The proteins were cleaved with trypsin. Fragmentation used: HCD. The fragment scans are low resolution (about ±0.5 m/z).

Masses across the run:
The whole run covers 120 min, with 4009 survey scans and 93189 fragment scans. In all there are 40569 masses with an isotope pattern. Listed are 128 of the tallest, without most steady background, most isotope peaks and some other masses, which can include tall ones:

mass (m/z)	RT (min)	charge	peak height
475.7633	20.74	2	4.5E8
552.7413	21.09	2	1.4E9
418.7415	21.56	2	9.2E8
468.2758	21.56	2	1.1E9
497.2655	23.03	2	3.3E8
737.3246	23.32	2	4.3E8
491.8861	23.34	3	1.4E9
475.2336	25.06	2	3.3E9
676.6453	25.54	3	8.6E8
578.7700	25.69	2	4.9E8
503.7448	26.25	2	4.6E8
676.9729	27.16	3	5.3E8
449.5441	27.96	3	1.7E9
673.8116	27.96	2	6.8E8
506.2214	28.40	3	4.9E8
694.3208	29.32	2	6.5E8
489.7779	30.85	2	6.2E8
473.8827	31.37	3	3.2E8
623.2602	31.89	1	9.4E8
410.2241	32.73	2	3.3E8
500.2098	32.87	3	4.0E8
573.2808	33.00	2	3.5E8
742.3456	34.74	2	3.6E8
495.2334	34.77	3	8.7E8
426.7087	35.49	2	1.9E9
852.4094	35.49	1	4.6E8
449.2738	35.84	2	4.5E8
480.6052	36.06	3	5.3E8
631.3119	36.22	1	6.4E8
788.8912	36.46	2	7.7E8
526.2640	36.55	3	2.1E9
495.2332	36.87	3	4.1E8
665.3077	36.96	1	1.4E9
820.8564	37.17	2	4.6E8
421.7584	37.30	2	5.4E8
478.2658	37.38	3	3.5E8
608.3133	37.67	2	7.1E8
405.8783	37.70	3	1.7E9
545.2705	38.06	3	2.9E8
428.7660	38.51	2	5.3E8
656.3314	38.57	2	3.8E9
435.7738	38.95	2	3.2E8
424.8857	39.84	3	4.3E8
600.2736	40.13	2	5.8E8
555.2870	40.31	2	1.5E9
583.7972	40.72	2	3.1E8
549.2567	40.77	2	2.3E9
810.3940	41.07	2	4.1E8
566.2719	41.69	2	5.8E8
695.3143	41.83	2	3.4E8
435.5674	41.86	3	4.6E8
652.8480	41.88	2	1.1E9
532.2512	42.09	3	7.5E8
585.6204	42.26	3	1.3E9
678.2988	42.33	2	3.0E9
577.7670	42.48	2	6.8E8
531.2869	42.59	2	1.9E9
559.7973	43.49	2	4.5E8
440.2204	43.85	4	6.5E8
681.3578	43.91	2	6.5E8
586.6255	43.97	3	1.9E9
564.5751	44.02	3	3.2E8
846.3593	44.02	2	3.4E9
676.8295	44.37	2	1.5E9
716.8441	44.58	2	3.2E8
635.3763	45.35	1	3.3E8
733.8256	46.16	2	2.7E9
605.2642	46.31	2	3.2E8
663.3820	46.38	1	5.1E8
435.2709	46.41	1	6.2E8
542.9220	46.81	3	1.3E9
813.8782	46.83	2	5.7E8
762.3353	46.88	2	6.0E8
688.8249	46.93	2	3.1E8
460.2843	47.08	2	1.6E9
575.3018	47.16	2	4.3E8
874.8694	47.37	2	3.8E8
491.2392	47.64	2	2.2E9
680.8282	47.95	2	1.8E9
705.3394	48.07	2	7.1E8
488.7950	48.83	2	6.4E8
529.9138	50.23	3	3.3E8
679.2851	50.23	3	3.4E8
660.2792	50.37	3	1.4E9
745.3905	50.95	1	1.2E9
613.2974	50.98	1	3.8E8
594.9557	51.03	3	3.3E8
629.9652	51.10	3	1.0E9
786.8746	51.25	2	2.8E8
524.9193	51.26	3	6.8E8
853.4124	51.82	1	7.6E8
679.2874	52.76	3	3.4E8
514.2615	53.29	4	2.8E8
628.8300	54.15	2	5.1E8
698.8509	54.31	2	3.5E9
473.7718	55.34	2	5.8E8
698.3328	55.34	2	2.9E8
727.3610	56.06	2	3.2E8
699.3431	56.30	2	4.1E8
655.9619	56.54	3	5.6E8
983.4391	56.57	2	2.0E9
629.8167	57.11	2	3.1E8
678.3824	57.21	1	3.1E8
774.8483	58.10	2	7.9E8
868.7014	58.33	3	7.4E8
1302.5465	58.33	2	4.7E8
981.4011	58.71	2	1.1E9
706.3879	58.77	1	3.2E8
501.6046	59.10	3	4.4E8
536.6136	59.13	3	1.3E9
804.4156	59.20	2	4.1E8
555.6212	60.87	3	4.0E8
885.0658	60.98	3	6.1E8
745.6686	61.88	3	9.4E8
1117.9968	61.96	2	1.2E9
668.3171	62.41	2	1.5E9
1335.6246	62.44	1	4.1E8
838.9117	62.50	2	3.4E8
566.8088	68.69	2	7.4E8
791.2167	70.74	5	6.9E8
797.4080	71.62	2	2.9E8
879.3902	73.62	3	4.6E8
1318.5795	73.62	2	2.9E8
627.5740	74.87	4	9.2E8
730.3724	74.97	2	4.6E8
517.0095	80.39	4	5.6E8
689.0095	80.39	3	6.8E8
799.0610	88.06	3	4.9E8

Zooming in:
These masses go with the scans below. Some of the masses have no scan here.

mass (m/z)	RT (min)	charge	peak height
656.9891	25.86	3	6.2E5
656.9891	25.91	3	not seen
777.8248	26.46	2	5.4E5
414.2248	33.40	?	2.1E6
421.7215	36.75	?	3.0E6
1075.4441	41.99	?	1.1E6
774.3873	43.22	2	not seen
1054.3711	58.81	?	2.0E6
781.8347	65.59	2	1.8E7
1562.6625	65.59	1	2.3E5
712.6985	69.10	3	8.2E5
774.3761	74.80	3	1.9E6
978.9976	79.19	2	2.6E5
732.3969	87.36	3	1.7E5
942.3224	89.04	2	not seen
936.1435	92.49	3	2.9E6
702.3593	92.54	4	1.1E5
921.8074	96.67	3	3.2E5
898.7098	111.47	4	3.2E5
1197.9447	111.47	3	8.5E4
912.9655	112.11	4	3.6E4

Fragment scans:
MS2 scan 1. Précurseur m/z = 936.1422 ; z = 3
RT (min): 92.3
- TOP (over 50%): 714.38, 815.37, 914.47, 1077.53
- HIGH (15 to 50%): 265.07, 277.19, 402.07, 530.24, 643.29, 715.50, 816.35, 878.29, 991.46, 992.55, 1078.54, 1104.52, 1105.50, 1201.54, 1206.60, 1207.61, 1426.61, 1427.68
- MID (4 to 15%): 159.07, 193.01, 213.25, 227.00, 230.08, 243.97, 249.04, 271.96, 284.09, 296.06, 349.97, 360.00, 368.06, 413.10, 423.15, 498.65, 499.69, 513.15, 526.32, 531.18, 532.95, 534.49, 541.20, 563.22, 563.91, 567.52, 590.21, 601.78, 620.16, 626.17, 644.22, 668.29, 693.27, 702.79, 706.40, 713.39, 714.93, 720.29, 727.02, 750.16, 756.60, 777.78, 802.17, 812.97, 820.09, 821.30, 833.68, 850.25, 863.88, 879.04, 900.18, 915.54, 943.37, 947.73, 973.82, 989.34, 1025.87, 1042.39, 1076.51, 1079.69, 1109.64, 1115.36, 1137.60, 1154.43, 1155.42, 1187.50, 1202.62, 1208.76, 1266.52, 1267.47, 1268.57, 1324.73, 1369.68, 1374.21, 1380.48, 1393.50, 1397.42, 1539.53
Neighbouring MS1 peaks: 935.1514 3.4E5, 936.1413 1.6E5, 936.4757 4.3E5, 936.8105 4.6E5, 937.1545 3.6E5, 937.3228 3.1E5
Candidate: [+43.0058]-IPSKMDFELYLGYEYVTALQNLR
Confidence in the match: 0.45
Explained peaks:
815.37,y7
1077.53,y9
914.47,y8
714.38,y6
1206.60,y10
991.46,b8
530.24,y4
1426.61,y12
816.35,y7 isotope
1104.52,b9
1427.68,y12 isotope
643.29,y5
1078.54,y9 isotope
992.55,b8 isotope
402.07,y3
1207.61,y10 isotope
1105.50,b9 isotope
915.54,y8 isotope
1369.68,y11
531.18,y4 isotope
644.22,y5 isotope
1267.47,b10
1076.51,a9

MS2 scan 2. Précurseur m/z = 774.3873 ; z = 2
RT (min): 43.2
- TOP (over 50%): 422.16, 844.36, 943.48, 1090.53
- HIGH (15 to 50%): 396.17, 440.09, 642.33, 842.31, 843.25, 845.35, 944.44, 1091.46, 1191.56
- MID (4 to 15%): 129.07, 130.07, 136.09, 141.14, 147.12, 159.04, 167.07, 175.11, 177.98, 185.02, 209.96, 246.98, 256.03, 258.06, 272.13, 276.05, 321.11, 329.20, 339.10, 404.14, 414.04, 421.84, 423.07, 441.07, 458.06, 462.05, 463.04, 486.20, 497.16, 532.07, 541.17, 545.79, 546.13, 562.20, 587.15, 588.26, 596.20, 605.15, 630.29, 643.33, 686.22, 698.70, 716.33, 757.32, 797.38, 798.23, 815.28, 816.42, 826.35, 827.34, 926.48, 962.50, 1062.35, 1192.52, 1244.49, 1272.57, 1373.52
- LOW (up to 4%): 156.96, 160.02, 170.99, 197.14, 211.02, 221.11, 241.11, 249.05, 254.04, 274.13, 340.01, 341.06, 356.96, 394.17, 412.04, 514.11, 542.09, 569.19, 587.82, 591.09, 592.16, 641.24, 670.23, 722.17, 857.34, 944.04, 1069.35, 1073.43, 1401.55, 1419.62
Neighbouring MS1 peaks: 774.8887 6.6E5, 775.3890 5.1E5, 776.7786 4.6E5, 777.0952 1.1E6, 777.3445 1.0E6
Candidate: [-17.0265]-QGSTTFVSDRPLEK
Confidence in the match: 0.99
Explained peaks:
844.36,y7
943.48,y8
1090.53,y9
440.09,b5-H2O
845.35,y7 isotope
642.33,y5
1091.46,y9 isotope
1191.56,y10
587.15,b6-H2O
757.32,y6
339.10,b4-H2O
130.07,y1-NH3
258.06,y2-H2O
1192.52,y10 isotope
486.20,y4
147.12,y1
129.07,y1-H2O
643.33,y5 isotope
605.15,b6
826.35,y7-H2O
1062.35,b10
458.06,b5
1272.57,b12
926.48,y8-NH3
686.22,b7-H2O
256.03,b3
276.05,y2
1401.55,b13
1419.62,y13-NH3

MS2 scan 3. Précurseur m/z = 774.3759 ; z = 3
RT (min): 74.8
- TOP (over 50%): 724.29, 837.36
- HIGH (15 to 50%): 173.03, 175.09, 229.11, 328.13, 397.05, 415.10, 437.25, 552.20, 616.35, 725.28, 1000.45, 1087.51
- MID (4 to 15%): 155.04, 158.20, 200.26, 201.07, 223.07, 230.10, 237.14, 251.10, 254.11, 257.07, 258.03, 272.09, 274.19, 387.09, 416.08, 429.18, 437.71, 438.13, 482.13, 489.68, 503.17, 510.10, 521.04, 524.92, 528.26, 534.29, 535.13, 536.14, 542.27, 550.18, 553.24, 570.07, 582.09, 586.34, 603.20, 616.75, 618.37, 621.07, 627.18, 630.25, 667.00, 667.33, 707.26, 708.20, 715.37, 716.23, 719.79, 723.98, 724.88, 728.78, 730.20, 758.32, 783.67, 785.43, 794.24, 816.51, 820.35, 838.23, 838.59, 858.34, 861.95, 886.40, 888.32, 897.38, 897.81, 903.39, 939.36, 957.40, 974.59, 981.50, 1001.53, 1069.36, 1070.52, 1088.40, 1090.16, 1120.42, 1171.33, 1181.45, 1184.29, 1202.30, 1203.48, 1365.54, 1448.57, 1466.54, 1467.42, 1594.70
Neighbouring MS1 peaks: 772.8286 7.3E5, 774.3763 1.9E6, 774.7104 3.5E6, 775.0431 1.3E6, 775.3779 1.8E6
Candidate: C[+39.9949]LASIAKKTYDSYLGDDYVR
Confidence in the match: 0.70
Explained peaks:
724.29,y6
837.36,y7
437.25,y3
552.20,y4
328.13,b3
415.10,b4
1087.51,y9
1000.45,y8
397.05,b4-H2O
229.11,a2
175.09,y1
838.23,y7 isotope
724.88,y12-H2O++
1466.54,y12
1365.54,y11
1594.70,y13
667.33,y5
1088.40,y9 isotope
1070.52,y9-NH3
707.26,y6-NH3
861.95,y14++
1448.57,y12-H2O
257.07,b2
528.26,b5
1001.53,y8 isotope
1467.42,y12 isotope
820.35,y7-NH3
534.29,y4-H2O
897.38,y15++
274.19,y2
553.24,y4 isotope
708.20,y6-NH3 isotope
387.09,a4
416.08,b4 isotope

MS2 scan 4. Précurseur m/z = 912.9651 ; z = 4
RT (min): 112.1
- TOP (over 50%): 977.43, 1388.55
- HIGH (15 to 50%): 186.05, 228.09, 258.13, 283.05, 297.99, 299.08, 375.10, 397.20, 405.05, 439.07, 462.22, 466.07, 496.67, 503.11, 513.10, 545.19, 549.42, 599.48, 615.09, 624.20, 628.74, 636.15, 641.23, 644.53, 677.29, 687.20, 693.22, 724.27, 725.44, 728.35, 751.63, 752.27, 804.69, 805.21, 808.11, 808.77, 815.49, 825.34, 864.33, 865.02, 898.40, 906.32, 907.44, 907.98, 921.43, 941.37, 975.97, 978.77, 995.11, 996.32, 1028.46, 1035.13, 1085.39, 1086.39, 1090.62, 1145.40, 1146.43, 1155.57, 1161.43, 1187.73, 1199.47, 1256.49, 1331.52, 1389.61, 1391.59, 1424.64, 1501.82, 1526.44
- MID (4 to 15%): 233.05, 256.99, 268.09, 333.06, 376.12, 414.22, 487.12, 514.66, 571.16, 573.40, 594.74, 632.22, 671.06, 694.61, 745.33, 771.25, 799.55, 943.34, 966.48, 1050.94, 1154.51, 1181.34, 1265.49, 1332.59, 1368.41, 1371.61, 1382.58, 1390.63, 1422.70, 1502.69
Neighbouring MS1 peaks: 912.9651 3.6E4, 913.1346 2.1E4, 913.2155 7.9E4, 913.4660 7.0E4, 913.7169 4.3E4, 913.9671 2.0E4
Candidate: K[+57.0215]LDLNSDGQLDFQEFLNLIGGLAIAC[+57.0215]HESFVK
Confidence in the match: 0.45
Could also be: [+57.0215]-KLDLNSDGQLDFQEFLNLIGGLAIAC[+57.0215]HESFVK 0.40
Same sequence; the site is what is uncertain.
Explained peaks (top candidate):
1388.55,y13
977.43,y8
1161.43,y10
1256.49,b11
1028.46,b9
1389.61,y13 isotope
615.09,y17+++
1501.82,y14
1090.62,y9
1331.52,y12
825.34,b7-H2O
995.11,y18++
228.09,y2-H2O
921.43,y17++
865.02,y16++
728.35,b6
299.08,b2
641.23,b5
808.11,y15++
906.32,y7
462.22,y4-H2O
414.22,b3
1332.59,y12 isotope
1502.69,y14 isotope
514.66,b9++

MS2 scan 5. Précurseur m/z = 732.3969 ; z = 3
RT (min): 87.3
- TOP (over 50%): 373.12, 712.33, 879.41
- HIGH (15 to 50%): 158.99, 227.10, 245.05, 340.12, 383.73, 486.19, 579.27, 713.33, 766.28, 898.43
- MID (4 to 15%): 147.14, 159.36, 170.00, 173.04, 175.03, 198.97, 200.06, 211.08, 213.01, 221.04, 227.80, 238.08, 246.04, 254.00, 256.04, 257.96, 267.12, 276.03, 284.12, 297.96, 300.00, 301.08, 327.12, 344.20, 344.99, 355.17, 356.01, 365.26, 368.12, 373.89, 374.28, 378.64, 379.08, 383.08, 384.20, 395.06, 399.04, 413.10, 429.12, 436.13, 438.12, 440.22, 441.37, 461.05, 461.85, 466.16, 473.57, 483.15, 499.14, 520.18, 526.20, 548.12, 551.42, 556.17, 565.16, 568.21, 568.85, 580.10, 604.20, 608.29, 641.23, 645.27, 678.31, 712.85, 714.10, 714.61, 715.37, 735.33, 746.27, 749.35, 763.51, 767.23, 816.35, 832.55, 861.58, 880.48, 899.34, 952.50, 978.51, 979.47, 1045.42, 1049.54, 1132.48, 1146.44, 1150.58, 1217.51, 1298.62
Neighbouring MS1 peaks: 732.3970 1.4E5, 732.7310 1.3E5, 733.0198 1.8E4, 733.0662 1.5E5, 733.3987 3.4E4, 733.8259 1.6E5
Candidate: D[+57.0215]KPTGPLLVATFWPELPEK
Confidence in the match: 0.35
Could also be: [+57.0215]-DKPTGPLLVATFWPELPEK 0.35; DK[+57.0215]PTGPLLVATFWPELPEK 0.15
Same sequence; the site is what is uncertain.
Explained peaks (top candidate):
712.33,y6
373.12,y3
879.41,b8
766.28,b7
898.43,y7
158.99,imm. W
486.19,y4
383.73,b7++
978.51,b9
1132.48,b11-H2O
1217.51,y10
1045.42,y8
327.12,b6++
556.17,b5
880.48,b8 isotope
284.12,b2-NH3
257.96,y2-H2O
1146.44,y9
355.17,y3-H2O
301.08,b2
767.23,b7 isotope
147.14,y1
499.14,b4
1049.54,b10
1298.62,y11-H2O
276.03,y2
1150.58,b11
979.47,b9 isotope

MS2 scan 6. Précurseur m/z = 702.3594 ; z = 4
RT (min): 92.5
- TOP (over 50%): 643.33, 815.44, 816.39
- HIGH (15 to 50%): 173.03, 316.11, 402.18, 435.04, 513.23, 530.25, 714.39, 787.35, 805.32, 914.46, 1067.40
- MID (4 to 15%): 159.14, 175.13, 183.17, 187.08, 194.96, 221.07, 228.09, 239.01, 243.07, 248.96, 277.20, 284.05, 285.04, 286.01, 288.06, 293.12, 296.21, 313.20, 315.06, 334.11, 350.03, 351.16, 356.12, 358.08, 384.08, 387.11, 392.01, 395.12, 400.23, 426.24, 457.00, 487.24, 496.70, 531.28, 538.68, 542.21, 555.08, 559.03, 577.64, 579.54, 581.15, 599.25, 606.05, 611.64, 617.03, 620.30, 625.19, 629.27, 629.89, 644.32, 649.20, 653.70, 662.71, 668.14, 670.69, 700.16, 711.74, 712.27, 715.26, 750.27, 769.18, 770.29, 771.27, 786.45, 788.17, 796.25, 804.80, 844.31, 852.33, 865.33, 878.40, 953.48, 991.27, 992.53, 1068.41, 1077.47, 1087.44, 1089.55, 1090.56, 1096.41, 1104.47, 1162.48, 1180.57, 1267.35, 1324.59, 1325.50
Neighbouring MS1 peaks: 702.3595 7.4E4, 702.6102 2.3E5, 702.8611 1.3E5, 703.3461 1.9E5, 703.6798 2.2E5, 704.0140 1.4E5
Candidate: [+43.0058]-IPSKMDFELYLGYEYVTALQNLR
Confidence in the match: 0.75
Explained peaks:
815.44,y7
643.33,y5
816.39,y7 isotope
714.39,y6
530.25,y4
914.46,y8
513.23,y4-NH3
402.18,y3
644.32,y5 isotope
770.29,y13++
991.27,b8
531.28,y4 isotope
288.06,y2
865.33,b14++
1104.47,b9
175.13,y1
1325.50,y22++
313.20,a3
844.31,b7-H2O
1077.47,y9
1087.44,b9-NH3

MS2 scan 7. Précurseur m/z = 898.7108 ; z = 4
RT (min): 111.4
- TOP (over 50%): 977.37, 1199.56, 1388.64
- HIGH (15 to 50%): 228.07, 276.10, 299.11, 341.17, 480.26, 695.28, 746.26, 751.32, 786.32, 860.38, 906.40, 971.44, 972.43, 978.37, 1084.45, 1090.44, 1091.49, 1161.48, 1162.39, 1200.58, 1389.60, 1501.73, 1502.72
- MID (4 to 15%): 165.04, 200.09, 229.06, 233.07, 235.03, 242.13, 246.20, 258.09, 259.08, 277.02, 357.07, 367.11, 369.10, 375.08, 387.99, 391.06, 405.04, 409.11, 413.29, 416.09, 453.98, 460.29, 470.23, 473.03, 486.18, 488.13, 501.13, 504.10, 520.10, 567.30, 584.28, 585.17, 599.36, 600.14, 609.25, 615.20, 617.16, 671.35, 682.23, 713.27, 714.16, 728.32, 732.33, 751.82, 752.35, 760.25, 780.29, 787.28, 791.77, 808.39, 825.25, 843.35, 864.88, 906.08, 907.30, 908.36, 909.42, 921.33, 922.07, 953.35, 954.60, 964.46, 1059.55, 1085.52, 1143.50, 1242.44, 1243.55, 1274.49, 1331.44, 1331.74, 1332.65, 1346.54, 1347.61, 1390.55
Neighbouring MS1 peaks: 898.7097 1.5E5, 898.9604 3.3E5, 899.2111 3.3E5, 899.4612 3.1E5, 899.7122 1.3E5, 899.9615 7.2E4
Candidate: KLDLNSDGQLDFQEFLNLIGGLAIAC[+57.0215]HESFVK
Confidence in the match: 0.99
Explained peaks:
1388.64,y13
977.37,y8
1199.56,b11
971.44,b9
1389.60,y13 isotope
228.07,y2-H2O
1161.48,y10
786.32,b7
1200.58,b11 isotope
972.43,b9 isotope
1090.44,y9
1501.73,y14
751.32,y14++
1162.39,y10 isotope
1084.45,b10
978.37,y8 isotope
746.26,y6
1091.49,y9 isotope
480.26,y4
906.40,y7
1502.72,y14 isotope
584.28,b5
1346.54,b12
1331.74,y12
470.23,b4
728.32,y6-H2O
907.30,y7 isotope
600.14,b11++
357.07,b3
609.25,y5
787.28,b7 isotope
486.18,b9++
864.88,y16++
1332.65,y12 isotope
921.33,y17++
1347.61,b12 isotope
843.35,b8
1085.52,b10 isotope
585.17,b5 isotope
1059.55,y19++
1274.49,y11
953.35,b9-H2O
242.13,b2
671.35,b6
825.25,b8-H2O
246.20,y2

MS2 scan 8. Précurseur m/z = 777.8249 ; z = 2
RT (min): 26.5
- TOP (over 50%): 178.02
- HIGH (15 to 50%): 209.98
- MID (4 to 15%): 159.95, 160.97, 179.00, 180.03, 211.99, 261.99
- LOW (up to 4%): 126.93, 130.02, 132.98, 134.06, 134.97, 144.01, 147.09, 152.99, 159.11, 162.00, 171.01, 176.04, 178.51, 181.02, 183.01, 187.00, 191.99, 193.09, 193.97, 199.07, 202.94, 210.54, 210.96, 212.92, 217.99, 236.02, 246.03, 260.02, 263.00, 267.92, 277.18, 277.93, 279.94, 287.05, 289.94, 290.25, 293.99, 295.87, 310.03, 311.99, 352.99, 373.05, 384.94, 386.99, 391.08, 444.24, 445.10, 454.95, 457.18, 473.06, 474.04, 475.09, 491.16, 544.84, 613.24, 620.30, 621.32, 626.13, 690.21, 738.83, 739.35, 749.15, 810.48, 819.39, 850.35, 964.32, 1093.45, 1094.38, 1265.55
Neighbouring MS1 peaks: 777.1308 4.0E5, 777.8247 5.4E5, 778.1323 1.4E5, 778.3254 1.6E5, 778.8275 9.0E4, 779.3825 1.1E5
Candidate: C[+57.0215]ETAENTEEC[+57.0215]IAK
Confidence in the match: 0.90
Explained peaks:
261.99,a2
391.08,b3
130.02,y1-NH3

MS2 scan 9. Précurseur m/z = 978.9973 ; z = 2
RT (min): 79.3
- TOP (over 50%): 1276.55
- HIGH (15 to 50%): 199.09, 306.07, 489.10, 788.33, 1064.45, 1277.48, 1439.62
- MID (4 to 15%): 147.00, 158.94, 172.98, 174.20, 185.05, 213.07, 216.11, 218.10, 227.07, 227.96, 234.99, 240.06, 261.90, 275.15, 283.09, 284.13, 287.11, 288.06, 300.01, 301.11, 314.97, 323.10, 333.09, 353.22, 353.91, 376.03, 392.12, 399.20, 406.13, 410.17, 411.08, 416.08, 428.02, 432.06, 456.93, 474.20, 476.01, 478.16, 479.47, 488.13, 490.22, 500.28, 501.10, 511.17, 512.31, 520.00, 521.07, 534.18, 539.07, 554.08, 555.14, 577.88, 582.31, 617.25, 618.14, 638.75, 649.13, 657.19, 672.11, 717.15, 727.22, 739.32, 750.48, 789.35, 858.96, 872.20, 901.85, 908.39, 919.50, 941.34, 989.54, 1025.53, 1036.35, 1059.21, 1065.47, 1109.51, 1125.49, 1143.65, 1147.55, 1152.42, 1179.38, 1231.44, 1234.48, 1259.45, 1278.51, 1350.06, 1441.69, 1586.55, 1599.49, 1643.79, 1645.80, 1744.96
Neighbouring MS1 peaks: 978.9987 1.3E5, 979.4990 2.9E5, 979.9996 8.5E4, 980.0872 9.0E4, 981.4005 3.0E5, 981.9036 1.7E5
Candidate: LVTGFYPDYIAVEWQR
Confidence in the match: 0.99
Explained peaks:
1276.55,y10
1277.48,y10 isotope
1439.62,y11
1064.45,y8
788.33,y6
489.10,y3
1065.47,y8 isotope
185.05,a2
158.94,imm. W
213.07,b2
717.15,y5
638.75,y10++
789.35,y6 isotope
618.14,y4
1259.45,y10-NH3
1643.79,y13
750.48,a7
500.28,b5-H2O
353.22,b4-H2O

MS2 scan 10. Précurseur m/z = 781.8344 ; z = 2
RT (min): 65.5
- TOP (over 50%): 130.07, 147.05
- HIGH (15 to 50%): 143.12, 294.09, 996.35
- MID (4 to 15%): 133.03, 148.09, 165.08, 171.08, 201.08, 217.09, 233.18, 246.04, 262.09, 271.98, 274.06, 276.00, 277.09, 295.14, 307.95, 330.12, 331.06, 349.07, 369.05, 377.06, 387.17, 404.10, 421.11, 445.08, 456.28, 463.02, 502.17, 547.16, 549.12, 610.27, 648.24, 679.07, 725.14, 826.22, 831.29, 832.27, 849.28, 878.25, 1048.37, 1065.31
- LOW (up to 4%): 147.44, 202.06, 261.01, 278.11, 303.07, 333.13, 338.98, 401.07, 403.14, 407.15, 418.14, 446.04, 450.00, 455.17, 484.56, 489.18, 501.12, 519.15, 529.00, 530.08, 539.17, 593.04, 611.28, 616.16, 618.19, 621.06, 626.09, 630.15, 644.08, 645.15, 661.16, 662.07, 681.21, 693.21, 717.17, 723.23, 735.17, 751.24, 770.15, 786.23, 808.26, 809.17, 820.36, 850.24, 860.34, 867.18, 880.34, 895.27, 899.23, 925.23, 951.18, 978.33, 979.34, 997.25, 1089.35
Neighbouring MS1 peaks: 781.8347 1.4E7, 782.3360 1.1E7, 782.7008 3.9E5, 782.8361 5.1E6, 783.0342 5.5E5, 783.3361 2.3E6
Candidate: AVTDC[+57.0215]TSNFC[+57.0215]LFQ
Confidence in the match: 0.99
Explained peaks:
147.05,y1
130.07,y1-NH3
294.09,y2
143.12,a2
996.35,b9
277.09,y2-NH3
171.08,b2
387.17,b4
547.16,b5
849.28,b8
831.29,b8-H2O
369.05,b4-H2O
648.24,b6
997.25,b9 isotope
519.15,a5
979.34,b9-NH3
850.24,b8 isotope
978.33,b9-H2O
407.15,y3
735.17,b7

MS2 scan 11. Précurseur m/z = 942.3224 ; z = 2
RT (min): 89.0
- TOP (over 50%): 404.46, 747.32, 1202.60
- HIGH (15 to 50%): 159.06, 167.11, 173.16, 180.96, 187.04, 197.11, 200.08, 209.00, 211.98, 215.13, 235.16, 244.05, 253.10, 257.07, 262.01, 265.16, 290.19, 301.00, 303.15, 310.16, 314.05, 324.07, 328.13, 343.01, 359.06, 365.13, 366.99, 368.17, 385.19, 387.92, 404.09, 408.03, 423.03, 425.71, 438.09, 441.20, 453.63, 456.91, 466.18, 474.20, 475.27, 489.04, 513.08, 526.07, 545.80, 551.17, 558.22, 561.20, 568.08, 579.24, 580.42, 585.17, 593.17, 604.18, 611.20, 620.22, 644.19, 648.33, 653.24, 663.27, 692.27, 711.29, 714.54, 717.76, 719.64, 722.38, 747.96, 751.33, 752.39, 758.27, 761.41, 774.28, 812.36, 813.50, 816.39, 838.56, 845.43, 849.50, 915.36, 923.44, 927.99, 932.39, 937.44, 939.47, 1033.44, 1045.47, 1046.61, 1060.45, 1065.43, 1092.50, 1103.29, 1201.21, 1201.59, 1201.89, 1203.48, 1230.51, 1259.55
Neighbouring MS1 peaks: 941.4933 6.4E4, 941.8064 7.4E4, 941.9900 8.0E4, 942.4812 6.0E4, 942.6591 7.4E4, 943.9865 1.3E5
Candidate: GDAC[+57.0215]DEDDDNDGVEDDK
Confidence in the match: 0.90
Explained peaks:
244.05,b3
620.22,a6
561.20,y10++
262.01,y2
173.16,b2
404.09,b4
648.33,b6

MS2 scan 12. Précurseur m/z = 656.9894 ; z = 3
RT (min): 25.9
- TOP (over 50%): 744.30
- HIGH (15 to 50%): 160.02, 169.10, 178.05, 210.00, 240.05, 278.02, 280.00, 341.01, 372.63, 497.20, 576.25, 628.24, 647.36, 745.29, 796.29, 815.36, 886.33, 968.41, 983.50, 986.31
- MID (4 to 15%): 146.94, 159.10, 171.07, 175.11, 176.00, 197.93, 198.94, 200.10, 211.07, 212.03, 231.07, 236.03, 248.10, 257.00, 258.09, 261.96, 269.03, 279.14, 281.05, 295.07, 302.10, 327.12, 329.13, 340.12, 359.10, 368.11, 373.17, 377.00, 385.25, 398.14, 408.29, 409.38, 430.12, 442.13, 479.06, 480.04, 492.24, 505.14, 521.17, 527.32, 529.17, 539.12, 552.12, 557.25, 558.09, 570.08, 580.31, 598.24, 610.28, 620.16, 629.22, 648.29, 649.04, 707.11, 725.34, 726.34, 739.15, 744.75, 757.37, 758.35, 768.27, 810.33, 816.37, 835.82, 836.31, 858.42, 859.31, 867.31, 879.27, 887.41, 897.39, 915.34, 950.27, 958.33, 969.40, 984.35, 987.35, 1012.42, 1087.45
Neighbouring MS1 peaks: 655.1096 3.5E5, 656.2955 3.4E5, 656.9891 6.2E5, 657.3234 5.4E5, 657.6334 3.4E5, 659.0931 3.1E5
Candidate: EGGDPTKTEAPAAPAAQETK
Confidence in the match: 0.99
Explained peaks:
744.30,y7
576.25,y5
169.10,b2-H2O
647.36,y6
986.31,b10
372.63,y7++
815.36,y8
886.33,y9
341.01,b4-H2O
983.50,y10
968.41,b10-H2O
248.10,y2
359.10,b4
539.12,b6-H2O
897.39,b9-H2O
915.34,b9
492.24,y10++
969.40,b10-H2O isotope
146.94,y1
987.35,b10 isotope
984.35,y10 isotope
557.25,b6
159.10,a2
505.14,y4
768.27,b8-H2O
231.07,y2-NH3
757.37,y15++
648.29,y6 isotope
816.37,y8 isotope

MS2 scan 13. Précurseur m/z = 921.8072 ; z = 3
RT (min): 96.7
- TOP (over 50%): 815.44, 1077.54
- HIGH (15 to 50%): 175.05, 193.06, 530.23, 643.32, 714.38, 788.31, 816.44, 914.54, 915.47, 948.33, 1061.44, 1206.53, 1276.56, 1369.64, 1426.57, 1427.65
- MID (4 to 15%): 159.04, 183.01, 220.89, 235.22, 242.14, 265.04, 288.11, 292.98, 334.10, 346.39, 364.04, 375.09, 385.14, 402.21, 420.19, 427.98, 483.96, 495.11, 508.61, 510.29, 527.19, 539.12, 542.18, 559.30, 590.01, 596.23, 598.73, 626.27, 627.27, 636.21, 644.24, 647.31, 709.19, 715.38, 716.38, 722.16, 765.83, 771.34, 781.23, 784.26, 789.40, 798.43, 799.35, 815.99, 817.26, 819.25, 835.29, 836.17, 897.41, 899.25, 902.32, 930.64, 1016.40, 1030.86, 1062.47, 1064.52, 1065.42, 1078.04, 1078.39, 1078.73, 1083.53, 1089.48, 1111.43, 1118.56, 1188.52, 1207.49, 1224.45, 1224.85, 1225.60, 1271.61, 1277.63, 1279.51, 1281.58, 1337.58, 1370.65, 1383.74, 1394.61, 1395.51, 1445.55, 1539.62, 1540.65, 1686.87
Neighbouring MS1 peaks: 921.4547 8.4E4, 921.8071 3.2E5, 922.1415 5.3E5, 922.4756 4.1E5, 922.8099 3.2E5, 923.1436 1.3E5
Candidate: IPSKMDFELYLGYEYVTALQNLR
Confidence in the match: 0.99
Explained peaks:
815.44,y7
1077.54,y9
714.38,y6
1206.53,y10
914.54,y8
530.23,y4
948.33,b8
1426.57,y12
1061.44,b9
1369.64,y11
915.47,y8 isotope
175.05,y1
643.32,y5
1427.65,y12 isotope
193.06,b2-H2O
1224.45,b10
1394.61,b12
835.29,b14-NH3++ or b14-H2O++
402.21,y3
1337.58,b11
644.24,y5 isotope
1062.47,b9 isotope
715.38,y6 isotope
626.27,y5-NH3
819.25,b7
1370.65,y11 isotope
288.11,y2
1395.51,b12 isotope
1016.40,b17-H2O++
897.41,y8-NH3
798.43,y7-NH3
1188.52,y10-H2O
385.14,y3-NH3
183.01,a2
1686.87,b14

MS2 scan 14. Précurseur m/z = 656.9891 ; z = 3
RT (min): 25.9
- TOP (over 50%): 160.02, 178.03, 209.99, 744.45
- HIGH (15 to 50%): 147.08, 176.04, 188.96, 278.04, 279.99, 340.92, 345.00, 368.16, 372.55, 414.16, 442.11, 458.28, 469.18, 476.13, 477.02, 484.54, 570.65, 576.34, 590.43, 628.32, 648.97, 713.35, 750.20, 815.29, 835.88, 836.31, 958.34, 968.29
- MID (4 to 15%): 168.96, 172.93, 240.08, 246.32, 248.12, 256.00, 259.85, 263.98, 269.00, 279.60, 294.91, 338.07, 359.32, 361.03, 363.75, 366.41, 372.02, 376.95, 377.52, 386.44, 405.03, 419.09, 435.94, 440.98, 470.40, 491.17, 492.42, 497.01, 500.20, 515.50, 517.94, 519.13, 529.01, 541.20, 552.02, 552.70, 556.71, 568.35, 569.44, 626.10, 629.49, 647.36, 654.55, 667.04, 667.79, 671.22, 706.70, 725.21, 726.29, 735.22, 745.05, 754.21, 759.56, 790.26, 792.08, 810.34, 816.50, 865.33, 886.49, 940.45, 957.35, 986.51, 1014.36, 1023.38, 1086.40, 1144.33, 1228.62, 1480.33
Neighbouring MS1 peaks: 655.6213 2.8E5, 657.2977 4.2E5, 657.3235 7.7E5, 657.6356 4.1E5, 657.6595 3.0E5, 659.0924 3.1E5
Same precursor as scan 12 and at about the same time. Shared peaks include that scan's y1, y2, y5, y6, y7, y8, y9 and y10++.
Candidate: EGGDPTKTEAPAAPAAQETK
Confidence in the match: 0.99
Explained peaks:
744.45,y7
815.29,y8
147.08,y1
576.34,y5
458.28,b9++
647.36,y6
492.42,y10++
986.51,b10
359.32,b4 or y3-H2O
886.49,y9
248.12,y2

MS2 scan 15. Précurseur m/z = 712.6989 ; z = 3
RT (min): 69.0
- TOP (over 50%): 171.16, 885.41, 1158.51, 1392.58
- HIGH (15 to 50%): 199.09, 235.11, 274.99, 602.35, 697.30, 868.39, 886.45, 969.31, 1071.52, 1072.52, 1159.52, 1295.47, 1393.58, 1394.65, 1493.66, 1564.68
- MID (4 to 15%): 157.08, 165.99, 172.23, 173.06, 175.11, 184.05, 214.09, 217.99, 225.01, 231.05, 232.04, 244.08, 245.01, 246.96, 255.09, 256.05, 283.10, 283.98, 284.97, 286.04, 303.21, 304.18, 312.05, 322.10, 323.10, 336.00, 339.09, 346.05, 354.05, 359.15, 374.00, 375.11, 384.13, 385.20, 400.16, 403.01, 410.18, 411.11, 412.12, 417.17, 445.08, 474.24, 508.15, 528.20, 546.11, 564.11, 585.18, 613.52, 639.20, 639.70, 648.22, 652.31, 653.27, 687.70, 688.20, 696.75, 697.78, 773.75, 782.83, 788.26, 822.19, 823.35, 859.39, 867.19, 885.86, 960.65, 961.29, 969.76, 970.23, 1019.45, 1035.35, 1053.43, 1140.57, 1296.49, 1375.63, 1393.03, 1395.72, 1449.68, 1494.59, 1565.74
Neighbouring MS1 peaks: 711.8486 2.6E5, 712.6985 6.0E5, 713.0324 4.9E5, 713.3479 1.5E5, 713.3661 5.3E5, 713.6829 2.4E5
Candidate: VVGGC[+57.0215]VATPHSWPWQVSLR
Confidence in the match: 0.99
Explained peaks:
1392.58,y11
171.16,a2
885.41,y7
1158.51,y9
1071.52,y8
1159.52,y9 isotope
1072.52,y8 isotope
199.09,b2
1564.68,y13
969.31,y17++
1295.47,y10
697.30,y11++
1493.66,y12
602.35,y5
868.39,y7-NH3
648.22,y10++
1565.74,y13 isotope
1296.49,y10 isotope
445.08,a5
375.11,y3
175.11,y1
1375.63,y11-NH3
1053.43,y8-H2O
157.08,y1-H2O or b4++
1494.59,y12 isotope
474.24,y4
788.26,y6
256.05,b3
782.83,y13++

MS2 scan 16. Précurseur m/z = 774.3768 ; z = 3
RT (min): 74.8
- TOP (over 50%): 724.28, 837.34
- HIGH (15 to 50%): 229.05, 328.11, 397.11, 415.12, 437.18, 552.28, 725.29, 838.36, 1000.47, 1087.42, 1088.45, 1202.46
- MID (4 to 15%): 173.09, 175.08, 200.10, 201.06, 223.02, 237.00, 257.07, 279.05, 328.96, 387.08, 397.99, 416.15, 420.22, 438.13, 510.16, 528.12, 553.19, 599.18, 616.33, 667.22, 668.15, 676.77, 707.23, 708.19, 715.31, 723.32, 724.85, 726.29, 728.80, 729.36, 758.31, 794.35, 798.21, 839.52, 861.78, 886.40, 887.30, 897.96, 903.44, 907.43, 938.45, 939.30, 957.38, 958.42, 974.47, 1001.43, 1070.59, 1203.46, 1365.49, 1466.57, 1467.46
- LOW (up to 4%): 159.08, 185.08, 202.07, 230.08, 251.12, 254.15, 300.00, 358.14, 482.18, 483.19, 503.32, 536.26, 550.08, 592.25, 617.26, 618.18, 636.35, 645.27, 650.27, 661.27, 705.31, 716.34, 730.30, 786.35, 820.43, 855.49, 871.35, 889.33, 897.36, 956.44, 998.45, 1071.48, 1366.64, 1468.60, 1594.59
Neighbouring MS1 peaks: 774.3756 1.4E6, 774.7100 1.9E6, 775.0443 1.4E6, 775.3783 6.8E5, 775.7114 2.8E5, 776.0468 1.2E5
Candidate: C[+39.9949]LASIAKKTYDSYLGDDYVR
Confidence in the match: 0.70
Explained peaks:
724.28,y6
837.34,y7
552.28,y4
838.36,y7 isotope
1087.42,y9
437.18,y3
328.11,b3
1000.47,y8
415.12,b4
397.11,b4-H2O
1088.45,y9 isotope
229.05,a2
1202.46,y10
175.08,y1
1466.57,y12
1001.43,y8 isotope
1203.46,y10 isotope
510.16,b5-H2O
257.07,b2
667.22,y5
438.13,y3 isotope
1467.46,y12 isotope
707.23,y6-NH3
553.19,y4 isotope
1365.49,y11
861.78,y14++
416.15,b4 isotope
528.12,b5
599.18,b6
397.99,b4-H2O isotope
938.45,b9-H2O
420.22,y3-NH3
1366.64,y11 isotope
855.49,b8
650.27,y5-NH3
897.36,y15++
956.44,b9
661.27,b12++

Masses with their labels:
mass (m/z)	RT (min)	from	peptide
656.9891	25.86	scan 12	EGGDPTKTEAPAAPAAQETK
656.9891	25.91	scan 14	EGGDPTKTEAPAAPAAQETK
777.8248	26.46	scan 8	C[+57.0215]ETAENTEEC[+57.0215]IAK
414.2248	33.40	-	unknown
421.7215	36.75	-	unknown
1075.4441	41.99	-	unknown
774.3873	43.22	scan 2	[-17.0265]-QGSTTFVSDRPLEK
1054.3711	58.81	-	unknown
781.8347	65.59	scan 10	AVTDC[+57.0215]TSNFC[+57.0215]LFQ
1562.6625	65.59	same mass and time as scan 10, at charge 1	AVTDC[+57.0215]TSNFC[+57.0215]LFQ
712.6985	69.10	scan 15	VVGGC[+57.0215]VATPHSWPWQVSLR
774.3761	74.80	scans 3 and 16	C[+39.9949]LASIAKKTYDSYLGDDYVR (uncertain)
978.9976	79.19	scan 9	LVTGFYPDYIAVEWQR
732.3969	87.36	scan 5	D[+57.0215]KPTGPLLVATFWPELPEK (site uncertain)
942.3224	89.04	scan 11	GDAC[+57.0215]DEDDDNDGVEDDK
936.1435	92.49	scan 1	[+43.0058]-IPSKMDFELYLGYEYVTALQNLR (only a guess)
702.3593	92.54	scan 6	[+43.0058]-IPSKMDFELYLGYEYVTALQNLR (uncertain)
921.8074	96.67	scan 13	IPSKMDFELYLGYEYVTALQNLR
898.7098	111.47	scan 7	KLDLNSDGQLDFQEFLNLIGGLAIAC[+57.0215]HESFVK
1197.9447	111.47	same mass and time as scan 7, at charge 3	KLDLNSDGQLDFQEFLNLIGGLAIAC[+57.0215]HESFVK
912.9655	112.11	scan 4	K[+57.0215]LDLNSDGQLDFQEFLNLIGGLAIAC[+57.0215]HESFVK (site uncertain)